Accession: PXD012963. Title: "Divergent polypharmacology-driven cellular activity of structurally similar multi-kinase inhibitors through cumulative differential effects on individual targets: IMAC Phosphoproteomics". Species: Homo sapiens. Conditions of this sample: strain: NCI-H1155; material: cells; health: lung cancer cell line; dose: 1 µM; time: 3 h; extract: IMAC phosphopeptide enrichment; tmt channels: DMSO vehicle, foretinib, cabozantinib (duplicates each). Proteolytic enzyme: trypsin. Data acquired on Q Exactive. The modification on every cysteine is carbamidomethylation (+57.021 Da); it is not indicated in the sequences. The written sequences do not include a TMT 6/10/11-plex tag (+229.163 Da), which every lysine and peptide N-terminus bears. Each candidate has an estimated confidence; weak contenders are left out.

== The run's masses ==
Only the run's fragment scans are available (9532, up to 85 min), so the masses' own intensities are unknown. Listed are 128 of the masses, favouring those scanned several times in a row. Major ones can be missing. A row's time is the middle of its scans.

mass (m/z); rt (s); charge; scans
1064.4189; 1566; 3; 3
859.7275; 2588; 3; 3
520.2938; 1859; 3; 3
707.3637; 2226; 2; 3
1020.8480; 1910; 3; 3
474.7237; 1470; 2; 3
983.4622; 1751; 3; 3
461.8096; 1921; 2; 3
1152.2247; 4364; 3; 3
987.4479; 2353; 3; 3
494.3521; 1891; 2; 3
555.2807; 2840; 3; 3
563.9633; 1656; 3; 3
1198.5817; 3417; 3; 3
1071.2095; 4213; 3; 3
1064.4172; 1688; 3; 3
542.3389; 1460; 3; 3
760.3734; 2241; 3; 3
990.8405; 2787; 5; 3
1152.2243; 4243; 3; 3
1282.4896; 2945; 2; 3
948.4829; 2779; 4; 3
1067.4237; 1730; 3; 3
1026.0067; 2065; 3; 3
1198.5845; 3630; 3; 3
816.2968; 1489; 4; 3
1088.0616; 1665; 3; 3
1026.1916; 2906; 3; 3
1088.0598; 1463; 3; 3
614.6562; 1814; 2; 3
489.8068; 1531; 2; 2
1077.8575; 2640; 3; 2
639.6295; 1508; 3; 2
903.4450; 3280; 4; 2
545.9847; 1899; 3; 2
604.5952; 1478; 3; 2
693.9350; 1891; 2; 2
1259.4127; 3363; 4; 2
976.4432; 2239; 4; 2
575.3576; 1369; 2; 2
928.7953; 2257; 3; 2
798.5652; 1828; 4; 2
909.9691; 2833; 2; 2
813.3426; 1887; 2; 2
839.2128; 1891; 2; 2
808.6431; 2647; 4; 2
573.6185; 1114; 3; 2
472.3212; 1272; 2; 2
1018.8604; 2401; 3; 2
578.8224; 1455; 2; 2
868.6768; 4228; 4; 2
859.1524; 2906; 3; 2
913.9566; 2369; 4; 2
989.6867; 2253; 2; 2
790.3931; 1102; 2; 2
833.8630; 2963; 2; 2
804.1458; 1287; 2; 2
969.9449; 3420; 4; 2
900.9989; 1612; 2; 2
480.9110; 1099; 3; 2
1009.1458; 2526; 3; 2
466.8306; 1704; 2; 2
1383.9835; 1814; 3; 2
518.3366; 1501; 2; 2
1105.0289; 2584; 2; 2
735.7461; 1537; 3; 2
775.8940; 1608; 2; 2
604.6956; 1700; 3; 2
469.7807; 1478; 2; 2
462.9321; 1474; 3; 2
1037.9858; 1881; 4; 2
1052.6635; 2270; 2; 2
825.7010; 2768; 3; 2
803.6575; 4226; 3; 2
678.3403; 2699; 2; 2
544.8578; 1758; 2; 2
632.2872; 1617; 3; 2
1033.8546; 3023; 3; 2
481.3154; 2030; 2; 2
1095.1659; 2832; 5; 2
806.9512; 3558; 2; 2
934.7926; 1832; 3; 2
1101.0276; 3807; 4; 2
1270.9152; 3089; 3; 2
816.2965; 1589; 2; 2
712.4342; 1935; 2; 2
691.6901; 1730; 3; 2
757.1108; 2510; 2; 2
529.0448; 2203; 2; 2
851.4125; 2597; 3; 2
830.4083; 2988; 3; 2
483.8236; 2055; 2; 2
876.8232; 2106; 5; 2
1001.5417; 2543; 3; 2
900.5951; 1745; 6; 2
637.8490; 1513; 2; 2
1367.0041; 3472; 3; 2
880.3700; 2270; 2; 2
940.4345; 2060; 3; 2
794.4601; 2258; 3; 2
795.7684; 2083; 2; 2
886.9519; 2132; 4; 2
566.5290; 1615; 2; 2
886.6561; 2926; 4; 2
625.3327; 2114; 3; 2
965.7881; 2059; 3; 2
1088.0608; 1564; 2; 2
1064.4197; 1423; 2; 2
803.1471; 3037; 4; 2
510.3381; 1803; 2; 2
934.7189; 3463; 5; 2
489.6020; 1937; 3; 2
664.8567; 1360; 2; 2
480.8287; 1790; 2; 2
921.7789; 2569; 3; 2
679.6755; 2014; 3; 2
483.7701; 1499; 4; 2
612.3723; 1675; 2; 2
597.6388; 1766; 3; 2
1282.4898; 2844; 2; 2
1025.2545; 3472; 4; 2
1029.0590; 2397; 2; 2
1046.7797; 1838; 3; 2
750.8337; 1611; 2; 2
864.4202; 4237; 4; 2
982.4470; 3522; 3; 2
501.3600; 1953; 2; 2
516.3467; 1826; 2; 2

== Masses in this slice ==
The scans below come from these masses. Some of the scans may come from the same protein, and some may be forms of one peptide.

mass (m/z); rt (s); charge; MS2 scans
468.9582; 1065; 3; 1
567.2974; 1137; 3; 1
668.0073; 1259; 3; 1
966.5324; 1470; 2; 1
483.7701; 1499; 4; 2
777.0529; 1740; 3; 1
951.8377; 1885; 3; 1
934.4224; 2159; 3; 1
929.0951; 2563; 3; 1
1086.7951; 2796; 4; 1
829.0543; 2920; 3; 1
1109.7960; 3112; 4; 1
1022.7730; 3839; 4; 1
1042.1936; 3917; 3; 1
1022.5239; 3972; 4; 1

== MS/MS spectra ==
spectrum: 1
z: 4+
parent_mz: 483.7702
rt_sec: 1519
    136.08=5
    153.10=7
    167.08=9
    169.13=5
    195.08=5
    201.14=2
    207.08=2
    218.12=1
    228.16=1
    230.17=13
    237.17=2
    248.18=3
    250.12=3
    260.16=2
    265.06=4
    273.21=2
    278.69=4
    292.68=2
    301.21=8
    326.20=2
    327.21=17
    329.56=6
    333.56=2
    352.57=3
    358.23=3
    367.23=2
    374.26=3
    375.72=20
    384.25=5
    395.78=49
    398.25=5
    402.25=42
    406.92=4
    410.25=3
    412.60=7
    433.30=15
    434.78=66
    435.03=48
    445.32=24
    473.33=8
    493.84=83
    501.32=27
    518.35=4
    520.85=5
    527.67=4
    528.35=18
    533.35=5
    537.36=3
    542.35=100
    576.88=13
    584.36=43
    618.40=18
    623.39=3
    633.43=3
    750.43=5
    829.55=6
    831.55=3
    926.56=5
Matched peaks: y_2 +GK = 433.30, y_3^2 +K = 395.78, y_4^2 +V = 445.32, y_5^2 +P = 493.84, y_5^3 = 329.56, b_1 +A = 301.21, b_2 +T = 402.25, b_3 +V = 501.32, y_6-H3PO4^2 = 528.35, y_7-H3PO4^2 = 576.88, b_2-H2O = 384.25, b_4-H3PO4 = 584.36, a_1 = 273.21, a_2 = 374.26, a_3 = 473.33, PS[+79.9663] internal = 265.06, whole tag = 230.17
Shortlist:
1. ATVT[+79.9663]PS[+79.9663]PVKGK (confidence 99%)

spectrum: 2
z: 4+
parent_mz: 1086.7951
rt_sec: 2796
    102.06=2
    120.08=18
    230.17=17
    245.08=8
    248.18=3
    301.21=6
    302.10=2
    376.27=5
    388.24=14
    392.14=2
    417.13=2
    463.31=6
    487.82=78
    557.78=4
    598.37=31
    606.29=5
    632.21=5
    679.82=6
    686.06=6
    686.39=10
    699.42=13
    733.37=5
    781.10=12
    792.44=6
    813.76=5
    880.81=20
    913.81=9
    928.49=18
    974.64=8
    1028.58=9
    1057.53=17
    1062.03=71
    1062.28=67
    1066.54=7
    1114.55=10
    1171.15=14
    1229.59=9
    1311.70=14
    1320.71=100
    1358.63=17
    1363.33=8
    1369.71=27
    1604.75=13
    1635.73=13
Matched peaks: y_1 +K = 376.27, y_2 +S = 463.31, y_5 +PGK = 974.64, y_5^2 = 487.82, y_15^3 = 813.76, y_18^2 +PSD = 1369.71, b_1 +A = 301.21, b_2 +S = 388.24, b_4 +PI = 598.37, b_5 +T = 699.42, b_7 +ND = 928.49, b_9 +GE = 1114.55, b_10 +D = 1229.59, b_11 +E = 1358.63, b_13 +FV = 1604.75, y_10-H3PO4^2 = 792.44, y_12-H3PO4^2 = 1028.58, y_15-H3PO4^2 = 1171.15, y_18-H3PO4^2 = 1320.71, ED internal = 245.08, DGE internal = 302.10, DEF internal = 392.14, DGED internal = 417.13, E immonium = 102.06, F immonium = 120.08, whole tag = 230.17
Shortlist:
1. ASPITNDGEDEFVPSDGLDKDEYTFS[+79.9663]PGKSK isolated at M+2 (confidence 90%)
2. ASPITNDGEDEFVPSDGLDKDEYT[+79.9663]FSPGKSK isolated at M+2 (confidence 10%)

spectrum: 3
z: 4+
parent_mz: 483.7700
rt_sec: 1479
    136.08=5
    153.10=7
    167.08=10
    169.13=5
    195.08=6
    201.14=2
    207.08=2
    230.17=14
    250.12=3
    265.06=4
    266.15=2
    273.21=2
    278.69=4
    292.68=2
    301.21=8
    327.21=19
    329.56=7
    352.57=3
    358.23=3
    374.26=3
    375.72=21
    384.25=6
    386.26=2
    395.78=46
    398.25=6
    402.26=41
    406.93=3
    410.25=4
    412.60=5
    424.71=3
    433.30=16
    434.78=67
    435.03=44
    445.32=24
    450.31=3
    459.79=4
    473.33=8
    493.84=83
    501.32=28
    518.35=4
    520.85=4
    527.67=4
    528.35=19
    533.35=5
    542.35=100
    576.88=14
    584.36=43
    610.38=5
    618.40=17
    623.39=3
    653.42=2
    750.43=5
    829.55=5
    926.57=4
The same precursor as scan 1. The peaks in common include that scan's b_1, b_2, b_3, y_2, y_3^2, y_4^2, y_5^2 and y_5^3.
Matched peaks: y_2 +GK = 433.30, y_3^2 +K = 395.78, y_4^2 +V = 445.32, y_5^2 +P = 493.84, y_5^3 = 329.56, b_1 +A = 301.21, b_2 +T = 402.26, b_3 +V = 501.32, y_6-H3PO4^2 = 528.35, y_7-H3PO4^2 = 576.88, b_2-H2O = 384.25, b_4-H3PO4 = 584.36, a_1 = 273.21, a_2 = 374.26, a_3 = 473.33, PS[+79.9663] internal = 265.06, whole tag = 230.17
Shortlist:
1. ATVT[+79.9663]PS[+79.9663]PVKGK (confidence 99%)

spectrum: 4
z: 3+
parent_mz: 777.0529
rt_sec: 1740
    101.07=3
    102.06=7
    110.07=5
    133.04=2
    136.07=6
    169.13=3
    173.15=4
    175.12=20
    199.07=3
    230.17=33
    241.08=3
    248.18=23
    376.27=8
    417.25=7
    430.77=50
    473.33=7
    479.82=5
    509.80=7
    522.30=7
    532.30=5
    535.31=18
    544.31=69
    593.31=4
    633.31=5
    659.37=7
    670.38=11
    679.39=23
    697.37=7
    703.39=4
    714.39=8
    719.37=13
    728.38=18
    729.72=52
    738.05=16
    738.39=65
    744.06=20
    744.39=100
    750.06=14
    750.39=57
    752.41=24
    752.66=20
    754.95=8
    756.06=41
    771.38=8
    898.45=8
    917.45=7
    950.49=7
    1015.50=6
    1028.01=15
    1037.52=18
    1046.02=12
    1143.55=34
Matched peaks: y_1 +R = 175.12, y_3 +IE = 417.25, y_5 +IE = 659.37, y_7 +EE = 917.45, y_9 +PE = 1143.55, b_4^2 = 430.77, b_6^2 +GT = 509.80, b_7^2 +S[+79.9663] = 593.31, y_6-NH3 = 771.38, b_7-H3PO4^2 = 544.31, b_8-NH3^2 = 633.31, precursor-H3PO4^3 = 744.06, E immonium = 102.06, whole tag = 230.17, precursor-H3PO4^3+i = 744.39
Shortlist:
1. SAKDGTS[+79.9663]PEEEIEIER isolated at M+1 (confidence 75%)

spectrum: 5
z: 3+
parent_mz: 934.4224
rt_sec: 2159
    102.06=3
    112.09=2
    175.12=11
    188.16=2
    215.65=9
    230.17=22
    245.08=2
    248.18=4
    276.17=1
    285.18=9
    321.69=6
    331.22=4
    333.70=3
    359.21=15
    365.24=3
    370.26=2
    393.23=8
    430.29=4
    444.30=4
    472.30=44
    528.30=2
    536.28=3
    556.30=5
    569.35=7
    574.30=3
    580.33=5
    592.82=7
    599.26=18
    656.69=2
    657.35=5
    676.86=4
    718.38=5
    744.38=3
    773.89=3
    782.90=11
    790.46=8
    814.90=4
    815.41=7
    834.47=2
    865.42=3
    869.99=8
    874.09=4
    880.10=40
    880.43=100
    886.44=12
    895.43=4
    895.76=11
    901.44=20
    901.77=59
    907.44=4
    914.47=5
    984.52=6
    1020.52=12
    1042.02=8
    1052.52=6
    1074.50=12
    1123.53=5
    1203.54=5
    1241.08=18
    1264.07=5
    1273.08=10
Matched peaks: y_1 +R = 175.12, y_2 +T = 276.17, y_4 +YC = 599.26, y_6^2 +KD = 536.28, y_7^2 +L = 592.82, b_1 +Y = 393.23, b_2 +Y = 556.30, b_3 +T = 657.35, b_4 +S = 744.38, b_5 +A = 815.41, b_8 +SGD = 1074.50, b_9 +E = 1203.54, y_9-H3PO4^2 = 676.86, y_11-H3PO4^2 = 814.90, b_15-H3PO4^2 = 1052.52, a_1 = 365.24, a_2 = 528.30, precursor-H3PO4^3 = 901.44, E immonium = 102.06, R-NH3 immonium = 112.09, whole tag = 230.17, precursor-H3PO4^3+i = 901.77
Shortlist:
1. YYTSASGDEM[+15.9949]VS[+79.9663]LKDYCTR isolated at M+1 (confidence 99%)

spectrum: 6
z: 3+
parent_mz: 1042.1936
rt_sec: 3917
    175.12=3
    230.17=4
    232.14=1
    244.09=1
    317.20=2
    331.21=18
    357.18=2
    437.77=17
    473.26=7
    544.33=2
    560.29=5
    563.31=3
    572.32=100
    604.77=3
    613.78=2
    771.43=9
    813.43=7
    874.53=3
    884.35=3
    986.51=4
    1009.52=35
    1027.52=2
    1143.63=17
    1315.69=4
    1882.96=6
Matched peaks: y_1 +R = 175.12, y_2 +G = 232.14, y_3 +V = 331.21, y_6 +KAD = 874.53, y_6^2 = 437.77, y_9 +PGD = 1143.63, y_9^2 = 572.32, y_11 +GD = 1315.69, y_13^2 +IL = 771.43, b_1 +S = 317.20, b_6 = 884.35, y_9-H2O^2 = 563.31, b_3-H2O = 473.26, b_4-H3PO4 = 560.29, b_8-H3PO4 = 1027.52, b_16-H3PO4 = 1882.96, QD internal = 244.09, LQD internal = 357.18, DKA internal = 544.33, PGDKAD internal = 813.43, whole tag = 230.17
Shortlist:
1. SSSS[+79.9663]PELQTLQDILGDPGDKADVGR isolated at M+1 (confidence 40%)
2. SSS[+79.9663]SPELQTLQDILGDPGDKADVGR isolated at M+1 (confidence 30%)
3. SS[+79.9663]SSPELQTLQDILGDPGDKADVGR isolated at M+1 (confidence 20%)

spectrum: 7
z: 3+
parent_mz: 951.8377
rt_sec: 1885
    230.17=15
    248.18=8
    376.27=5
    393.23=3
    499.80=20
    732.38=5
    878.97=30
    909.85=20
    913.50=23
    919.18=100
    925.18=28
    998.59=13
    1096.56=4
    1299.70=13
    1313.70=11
Matched peaks: y_1 +K = 376.27, y_7 = 998.59, y_7^2 = 499.80, y_14^2 = 878.97, b_1 +Y = 393.23, b_8 = 1096.56, b_12^2 = 732.38, whole tag = 230.17
Shortlist:
1. YGQFSGLNPGGRPIT[+79.9663]PPRNSAK isolated at M+1 (confidence 60%)

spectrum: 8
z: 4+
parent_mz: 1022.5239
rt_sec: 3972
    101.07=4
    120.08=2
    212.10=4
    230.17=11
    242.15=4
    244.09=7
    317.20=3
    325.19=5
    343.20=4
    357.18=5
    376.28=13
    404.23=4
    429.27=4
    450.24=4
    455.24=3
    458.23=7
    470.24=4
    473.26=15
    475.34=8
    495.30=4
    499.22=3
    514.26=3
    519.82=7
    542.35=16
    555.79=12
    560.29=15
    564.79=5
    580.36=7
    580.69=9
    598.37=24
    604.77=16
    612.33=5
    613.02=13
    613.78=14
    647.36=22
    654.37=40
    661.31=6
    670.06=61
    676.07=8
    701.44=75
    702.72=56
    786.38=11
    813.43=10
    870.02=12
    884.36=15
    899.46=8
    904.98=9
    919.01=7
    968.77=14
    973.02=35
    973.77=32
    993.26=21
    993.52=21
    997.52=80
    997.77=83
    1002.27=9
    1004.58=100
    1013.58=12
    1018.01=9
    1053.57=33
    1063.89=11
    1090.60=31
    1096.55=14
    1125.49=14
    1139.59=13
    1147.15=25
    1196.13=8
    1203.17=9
Matched peaks: y_1 +K = 376.28, y_2 +V = 475.34, y_4 +PE = 701.44, y_9^2 = 647.36, y_10^3 +D = 470.24, y_12^2 +KA = 919.01, y_12^3 = 613.02, y_15^2 +PGD = 1053.57, y_15^3 = 702.72, y_17^2 +GD = 1139.59, y_18^2 +L = 1196.13, b_1 +S = 317.20, b_2 +S = 404.23, b_6 = 884.36, b_8 +LQ = 1125.49, y_9-H3PO4^2 = 598.37, y_12-H3PO4^2 = 870.02, y_15-H3PO4^2 = 1004.58, y_17-H3PO4^2 = 1090.60, y_18-H3PO4^2 = 1147.15, b_3-H2O = 473.26, b_4-H3PO4 = 560.29, b_6-H3PO4 = 786.38, b_7-H3PO4 = 899.46, precursor-H3PO4^4 = 997.77, precursor-NH3^4 = 1018.01, LQ internal = 242.15, QD internal = 244.09, LQT-H2O internal = 325.19, LQT internal = 343.20, LQD internal = 357.18, TLQD internal = 458.23, PGDKAD internal = 813.43, Q immonium = 101.07, whole tag = 230.17
Shortlist:
1. SSSS[+79.9663]PELQTLQDILGDPGDKADVGRLS[+79.9663]PEVK isolated at M+1 (confidence 55%)
2. SSS[+79.9663]SPELQTLQDILGDPGDKADVGRLS[+79.9663]PEVK isolated at M+1 (confidence 40%)

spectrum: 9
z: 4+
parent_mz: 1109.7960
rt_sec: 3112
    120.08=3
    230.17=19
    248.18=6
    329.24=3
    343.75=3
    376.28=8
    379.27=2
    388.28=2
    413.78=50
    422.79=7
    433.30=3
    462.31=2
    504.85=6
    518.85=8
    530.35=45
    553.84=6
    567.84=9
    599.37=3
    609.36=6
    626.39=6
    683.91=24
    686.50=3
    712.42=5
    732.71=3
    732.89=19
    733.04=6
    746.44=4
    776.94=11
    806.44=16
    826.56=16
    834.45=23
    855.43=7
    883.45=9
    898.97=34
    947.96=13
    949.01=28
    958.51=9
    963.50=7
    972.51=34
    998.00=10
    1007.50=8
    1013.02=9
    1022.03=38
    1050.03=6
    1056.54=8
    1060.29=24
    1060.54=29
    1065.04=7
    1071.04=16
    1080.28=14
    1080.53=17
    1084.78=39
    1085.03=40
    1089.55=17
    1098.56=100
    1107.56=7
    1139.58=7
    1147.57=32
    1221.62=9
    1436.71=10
Matched peaks: y_1 +K = 376.28, y_2 +G = 433.30, y_3 +P = 530.35, y_10^2 = 855.43, y_13^2 +GLD = 998.00, y_16^2 +PSD = 1147.57, b_1 +V = 329.24, b_2 +K = 686.50, b_2^2 = 343.75, b_3^2 +A = 379.27, b_6^2 +S[+79.9663]PI = 567.84, b_9^2 +TND = 732.89, b_12^2 +GED = 883.45, b_13^2 +E = 947.96, b_15^2 +FV = 1071.04, y_4-H3PO4 = 599.37, y_5-H3PO4 = 746.44, y_8-H3PO4 = 1139.58, y_10-H3PO4^2 = 806.44, y_13-H3PO4^2 = 949.01, y_15-H3PO4^2 = 1050.03, y_16-H3PO4^2 = 1098.56, y_18-H3PO4^2 = 1221.62, y_22-H3PO4^2 = 1436.71, b_4-H3PO4 = 826.56, b_4-H3PO4^2 = 413.78, b_5-H3PO4^2 = 462.31, b_6-H3PO4^2 = 518.85, b_7-H2O^2 = 609.36, b_8-H3PO4^2 = 626.39, b_9-H3PO4^2 = 683.91, b_10-H3PO4^2 = 712.42, b_11-H3PO4^2 = 776.94, b_12-H3PO4^2 = 834.45, b_13-H3PO4^2 = 898.97, b_14-H3PO4^2 = 972.51, b_15-H3PO4^2 = 1022.03, precursor-H3PO4^4 = 1084.78, F immonium = 120.08, whole tag = 230.17, precursor-H3PO4^4+i = 1085.03
Shortlist:
1. VKAS[+79.9663]PITNDGEDEFVPSDGLDKDEYTFS[+79.9663]PGK isolated at M+2 (confidence 98%)

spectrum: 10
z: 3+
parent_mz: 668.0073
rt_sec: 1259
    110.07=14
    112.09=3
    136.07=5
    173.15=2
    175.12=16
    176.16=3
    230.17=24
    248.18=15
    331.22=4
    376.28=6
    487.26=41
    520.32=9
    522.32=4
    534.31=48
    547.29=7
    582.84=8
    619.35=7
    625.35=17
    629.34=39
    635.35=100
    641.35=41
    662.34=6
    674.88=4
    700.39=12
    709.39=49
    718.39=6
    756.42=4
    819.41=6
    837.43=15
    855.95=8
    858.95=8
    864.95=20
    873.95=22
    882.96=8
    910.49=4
Matched peaks: y_1 +R = 175.12, y_4 +PSQ = 487.26, b_1 +T = 331.22, b_3 +SE = 547.29, b_5^2 +YK = 534.31, b_6^2 +P = 582.84, b_8^2 +PS = 674.88, y_8-H3PO4 = 837.43, b_9-H3PO4^2 = 709.39, precursor-H3PO4^3 = 635.35, precursor-NH3^3 = 662.34, R-NH3 immonium = 112.09, Y immonium = 136.07, whole tag = 230.17
Shortlist:
1. TSEYKPPSS[+79.9663]PSQR (confidence 95%)

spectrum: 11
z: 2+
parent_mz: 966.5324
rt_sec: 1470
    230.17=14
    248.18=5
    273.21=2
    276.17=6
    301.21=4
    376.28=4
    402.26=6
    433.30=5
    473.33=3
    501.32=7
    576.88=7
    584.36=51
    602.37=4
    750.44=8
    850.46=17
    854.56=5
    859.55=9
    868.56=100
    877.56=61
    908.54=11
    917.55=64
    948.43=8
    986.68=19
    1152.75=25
The same neutral mass as scan 3, in a different charge state and at about the same time. The peaks in common include scan 3's b_1, b_2, b_3 and y_2.
Matched peaks: y_1 +K = 376.28, y_2 +G = 433.30, y_5 +PVK = 986.68, b_1 +A = 301.21, b_2 +T = 402.26, b_3 +V = 501.32, y_7-H3PO4 = 1152.75, y_7-H3PO4^2 = 576.88, b_4-H3PO4 = 584.36, a_1 = 273.21, a_3 = 473.33, precursor-H3PO4^2 = 917.55, whole tag = 230.17
Shortlist:
1. ATVT[+79.9663]PS[+79.9663]PVKGK (confidence 99%)

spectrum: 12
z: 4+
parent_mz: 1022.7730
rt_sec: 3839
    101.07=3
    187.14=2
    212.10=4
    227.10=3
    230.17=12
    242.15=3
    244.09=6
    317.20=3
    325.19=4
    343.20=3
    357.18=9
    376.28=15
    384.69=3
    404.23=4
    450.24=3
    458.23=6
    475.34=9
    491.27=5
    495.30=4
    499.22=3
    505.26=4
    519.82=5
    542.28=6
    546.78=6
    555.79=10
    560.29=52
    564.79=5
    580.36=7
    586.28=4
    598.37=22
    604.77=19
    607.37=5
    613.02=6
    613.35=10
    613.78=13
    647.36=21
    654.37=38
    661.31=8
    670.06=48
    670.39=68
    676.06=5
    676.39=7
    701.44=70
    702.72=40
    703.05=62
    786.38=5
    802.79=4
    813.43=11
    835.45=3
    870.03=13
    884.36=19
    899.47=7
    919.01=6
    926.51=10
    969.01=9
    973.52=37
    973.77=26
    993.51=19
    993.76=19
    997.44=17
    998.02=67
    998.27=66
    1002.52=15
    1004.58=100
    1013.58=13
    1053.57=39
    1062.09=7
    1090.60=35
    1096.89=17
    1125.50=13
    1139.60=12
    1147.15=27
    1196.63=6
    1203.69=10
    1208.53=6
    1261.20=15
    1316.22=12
Matched peaks: y_1 +K = 376.28, y_2 +V = 475.34, y_4 +PE = 701.44, y_9^2 = 647.36, y_12^2 +KAD = 919.01, y_12^3 = 613.02, y_15^2 +PGD = 1053.57, y_15^3 = 702.72, y_17^2 +GD = 1139.60, y_19^3 +IL = 835.45, b_1 +S = 317.20, b_2 +S = 404.23, b_3 +S = 491.27, b_6 +S[+79.9663]PE = 884.36, b_7 +L = 997.44, b_8 +Q = 1125.50, y_9-H3PO4^2 = 598.37, y_12-H3PO4^2 = 870.03, y_15-H3PO4^2 = 1004.58, y_16-H3PO4^2 = 1062.09, y_17-H3PO4^2 = 1090.60, y_18-H3PO4^2 = 1147.15, y_19-H3PO4^2 = 1203.69, y_20-H3PO4^2 = 1261.20, b_4-H3PO4 = 560.29, b_6-H3PO4 = 786.38, b_7-H3PO4 = 899.47, b_9-H2O = 1208.53, PE internal = 227.10, LQ internal = 242.15, QD internal = 244.09, LQT-H2O internal = 325.19, LQT internal = 343.20, LQD internal = 357.18, TLQD internal = 458.23, PGDKAD internal = 813.43, Q immonium = 101.07, whole tag = 230.17, y_12^3+i = 613.35, y_15^3+i = 703.05
Shortlist:
1. SSSS[+79.9663]PELQTLQDILGDPGDKADVGRLS[+79.9663]PEVK isolated at M+2 (confidence 95%)

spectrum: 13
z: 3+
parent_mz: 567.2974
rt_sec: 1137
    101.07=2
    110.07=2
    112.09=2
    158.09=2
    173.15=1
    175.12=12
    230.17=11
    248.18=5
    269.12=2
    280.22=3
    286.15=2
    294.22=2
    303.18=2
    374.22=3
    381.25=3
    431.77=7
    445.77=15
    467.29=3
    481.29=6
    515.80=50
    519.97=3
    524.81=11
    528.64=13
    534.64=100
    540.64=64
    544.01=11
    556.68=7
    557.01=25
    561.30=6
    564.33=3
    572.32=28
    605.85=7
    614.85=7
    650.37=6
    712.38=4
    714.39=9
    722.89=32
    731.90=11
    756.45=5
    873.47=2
Matched peaks: y_1 +R = 175.12, y_2 +Q = 303.18, y_3 +A = 374.22, y_5 +PT = 572.32, b_1^2 +K = 294.22, b_3^2 +SS = 381.25, b_4^2 +E = 445.77, b_5^2 +A = 481.29, y_1-NH3 = 158.09, y_2-NH3 = 286.15, y_7-H3PO4 = 712.38, b_6-H3PO4^2 = 515.80, b_7-H3PO4^2 = 564.33, b_8-H3PO4^2 = 614.85, b_9-H3PO4^2 = 650.37, precursor-H3PO4^3 = 534.64, precursor-H2O^3 = 561.30, Q immonium = 101.07, R-NH3 immonium = 112.09, whole tag = 230.17
Shortlist:
1. KSSEAS[+79.9663]PTAQR (confidence 99%)

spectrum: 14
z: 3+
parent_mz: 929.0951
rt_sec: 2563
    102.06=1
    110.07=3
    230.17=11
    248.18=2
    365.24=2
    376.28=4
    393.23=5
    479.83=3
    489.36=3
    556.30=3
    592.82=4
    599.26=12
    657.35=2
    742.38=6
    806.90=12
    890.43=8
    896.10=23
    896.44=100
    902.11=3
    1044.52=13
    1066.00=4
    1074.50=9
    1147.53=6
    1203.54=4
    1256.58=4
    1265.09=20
Matched peaks: y_4 = 599.26, y_7^2 +LKD = 592.82, b_1 +Y = 393.23, b_2 +Y = 556.30, b_3 +T = 657.35, b_8 = 1074.50, b_9 +E = 1203.54, y_10-H3PO4^2 = 742.38, y_11-H3PO4^2 = 806.90, y_17-H3PO4^2 = 1066.00, y_18-H3PO4^2 = 1147.53, b_15-H3PO4^2 = 1044.52, a_1 = 365.24, precursor-H3PO4^3 = 896.10, E immonium = 102.06, whole tag = 230.17, precursor-H3PO4^3+i = 896.44
Shortlist:
1. YYTSASGDEMVS[+79.9663]LKDYCTR isolated at M+1 (confidence 90%)

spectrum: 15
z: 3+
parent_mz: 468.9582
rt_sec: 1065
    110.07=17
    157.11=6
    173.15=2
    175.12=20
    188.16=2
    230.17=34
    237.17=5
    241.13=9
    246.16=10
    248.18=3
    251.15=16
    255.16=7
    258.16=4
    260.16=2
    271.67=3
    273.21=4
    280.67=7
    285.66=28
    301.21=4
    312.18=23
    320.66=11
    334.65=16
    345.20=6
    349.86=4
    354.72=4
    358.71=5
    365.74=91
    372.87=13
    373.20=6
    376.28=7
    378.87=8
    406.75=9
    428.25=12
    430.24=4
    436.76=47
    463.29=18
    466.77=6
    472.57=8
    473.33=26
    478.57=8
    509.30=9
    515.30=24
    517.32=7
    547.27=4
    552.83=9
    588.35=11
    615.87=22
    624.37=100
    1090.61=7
Matched peaks: y_1 +R = 175.12, y_6^2 = 517.32, y_7^2 +A = 552.83, b_1 +A = 301.21, b_3 +AH = 509.30, b_3^2 = 255.16, b_4^2 +N = 312.18, a_1 = 273.21, precursor-NH3^3 = 463.29, H immonium = 110.07, whole tag = 230.17
Shortlist:
1. AAHNIHKR (confidence 95%)

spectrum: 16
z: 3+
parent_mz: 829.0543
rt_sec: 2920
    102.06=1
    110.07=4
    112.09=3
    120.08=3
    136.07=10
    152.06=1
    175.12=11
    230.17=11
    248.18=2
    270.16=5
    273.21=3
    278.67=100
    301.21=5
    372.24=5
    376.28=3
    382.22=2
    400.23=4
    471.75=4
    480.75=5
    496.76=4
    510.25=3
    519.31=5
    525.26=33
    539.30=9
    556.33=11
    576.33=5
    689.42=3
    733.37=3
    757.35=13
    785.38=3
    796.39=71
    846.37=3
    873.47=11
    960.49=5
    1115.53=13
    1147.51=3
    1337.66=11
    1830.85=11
Matched peaks: y_1 +R = 175.12, y_4 +PQR = 556.33, y_4^2 = 278.67, y_9^2 = 525.26, y_13^2 = 757.35, b_1 +A = 301.21, b_2 +A = 372.24, b_3 +F = 519.31, b_4 +G = 576.33, b_5 +I = 689.42, y_4-NH3 = 539.30, y_4-NH3^2 = 270.16, y_10-NH3 = 1147.51, b_7-H3PO4 = 873.47, b_8-H3PO4 = 960.49, b_11-H3PO4 = 1337.66, b_16-H3PO4 = 1830.85, a_1 = 273.21, PQR internal = 382.22, R-NH3 immonium = 112.09, F immonium = 120.08, Y immonium = 136.07, whole tag = 230.17
Shortlist:
1. AAFGIS[+79.9663]DSYVDGSSFDPQRR isolated at M+1 (confidence 98%)

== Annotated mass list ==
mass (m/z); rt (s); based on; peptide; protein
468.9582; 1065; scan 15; AAHNIHKR; BARGIN (or a close relative)
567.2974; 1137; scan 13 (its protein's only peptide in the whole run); KSSEAS[+79.9663]PTAQR; BRAP (rests on one peptide)
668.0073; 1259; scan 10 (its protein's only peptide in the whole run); TSEYKPPSS[+79.9663]PSQR; KIF26B (rests on one peptide)
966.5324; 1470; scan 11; ATVT[+79.9663]PS[+79.9663]PVKGK; NUCKS1
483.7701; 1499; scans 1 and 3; ATVT[+79.9663]PS[+79.9663]PVKGK; NUCKS1
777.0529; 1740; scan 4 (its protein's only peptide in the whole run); SAKDGTS[+79.9663]PEEEIEIER isolated at M+1 (uncertain); ESF1, if the peptide is right (rests on one peptide)
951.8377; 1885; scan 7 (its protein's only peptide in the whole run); YGQFSGLNPGGRPIT[+79.9663]PPRNSAK isolated at M+1 (uncertain); PPP1CA, if the peptide is right (rests on one peptide)
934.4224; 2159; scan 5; YYTSASGDEM[+15.9949]VS[+79.9663]LKDYCTR isolated at M+1; HSP90AA1
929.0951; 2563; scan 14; YYTSASGDEMVS[+79.9663]LKDYCTR isolated at M+1; HSP90AA1
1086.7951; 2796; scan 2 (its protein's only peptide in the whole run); ASPITNDGEDEFVPSDGLDKDEYTFS[+79.9663]PGKSK isolated at M+2 (site uncertain); TOP2B (rests on one peptide)
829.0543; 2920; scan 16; AAFGIS[+79.9663]DSYVDGSSFDPQRR isolated at M+1; SRRM2
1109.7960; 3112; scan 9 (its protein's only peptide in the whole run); VKAS[+79.9663]PITNDGEDEFVPSDGLDKDEYTFS[+79.9663]PGK isolated at M+2; TOP2B (rests on one peptide)
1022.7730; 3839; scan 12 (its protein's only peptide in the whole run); SSSS[+79.9663]PELQTLQDILGDPGDKADVGRLS[+79.9663]PEVK isolated at M+2; TSC2 (rests on one peptide)
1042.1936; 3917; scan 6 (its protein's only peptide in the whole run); SSSS[+79.9663]PELQTLQDILGDPGDKADVGR isolated at M+1 (site uncertain); TSC2 (rests on one peptide)
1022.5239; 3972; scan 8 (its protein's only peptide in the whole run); SSSS[+79.9663]PELQTLQDILGDPGDKADVGRLS[+79.9663]PEVK isolated at M+1 (site uncertain); TSC2 (rests on one peptide)

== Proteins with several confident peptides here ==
- Scans 2 and 9: 2 peptides of DNA topoisomerase 2-beta (TOP2B, Q02880). These scans cover residues 1397-1429 of its 1626 residues.
- Scans 6, 8 and 12: 2 peptides of Tuberin (TSC2, P49815). These scans cover residues 1385-1415 of its 1807 residues.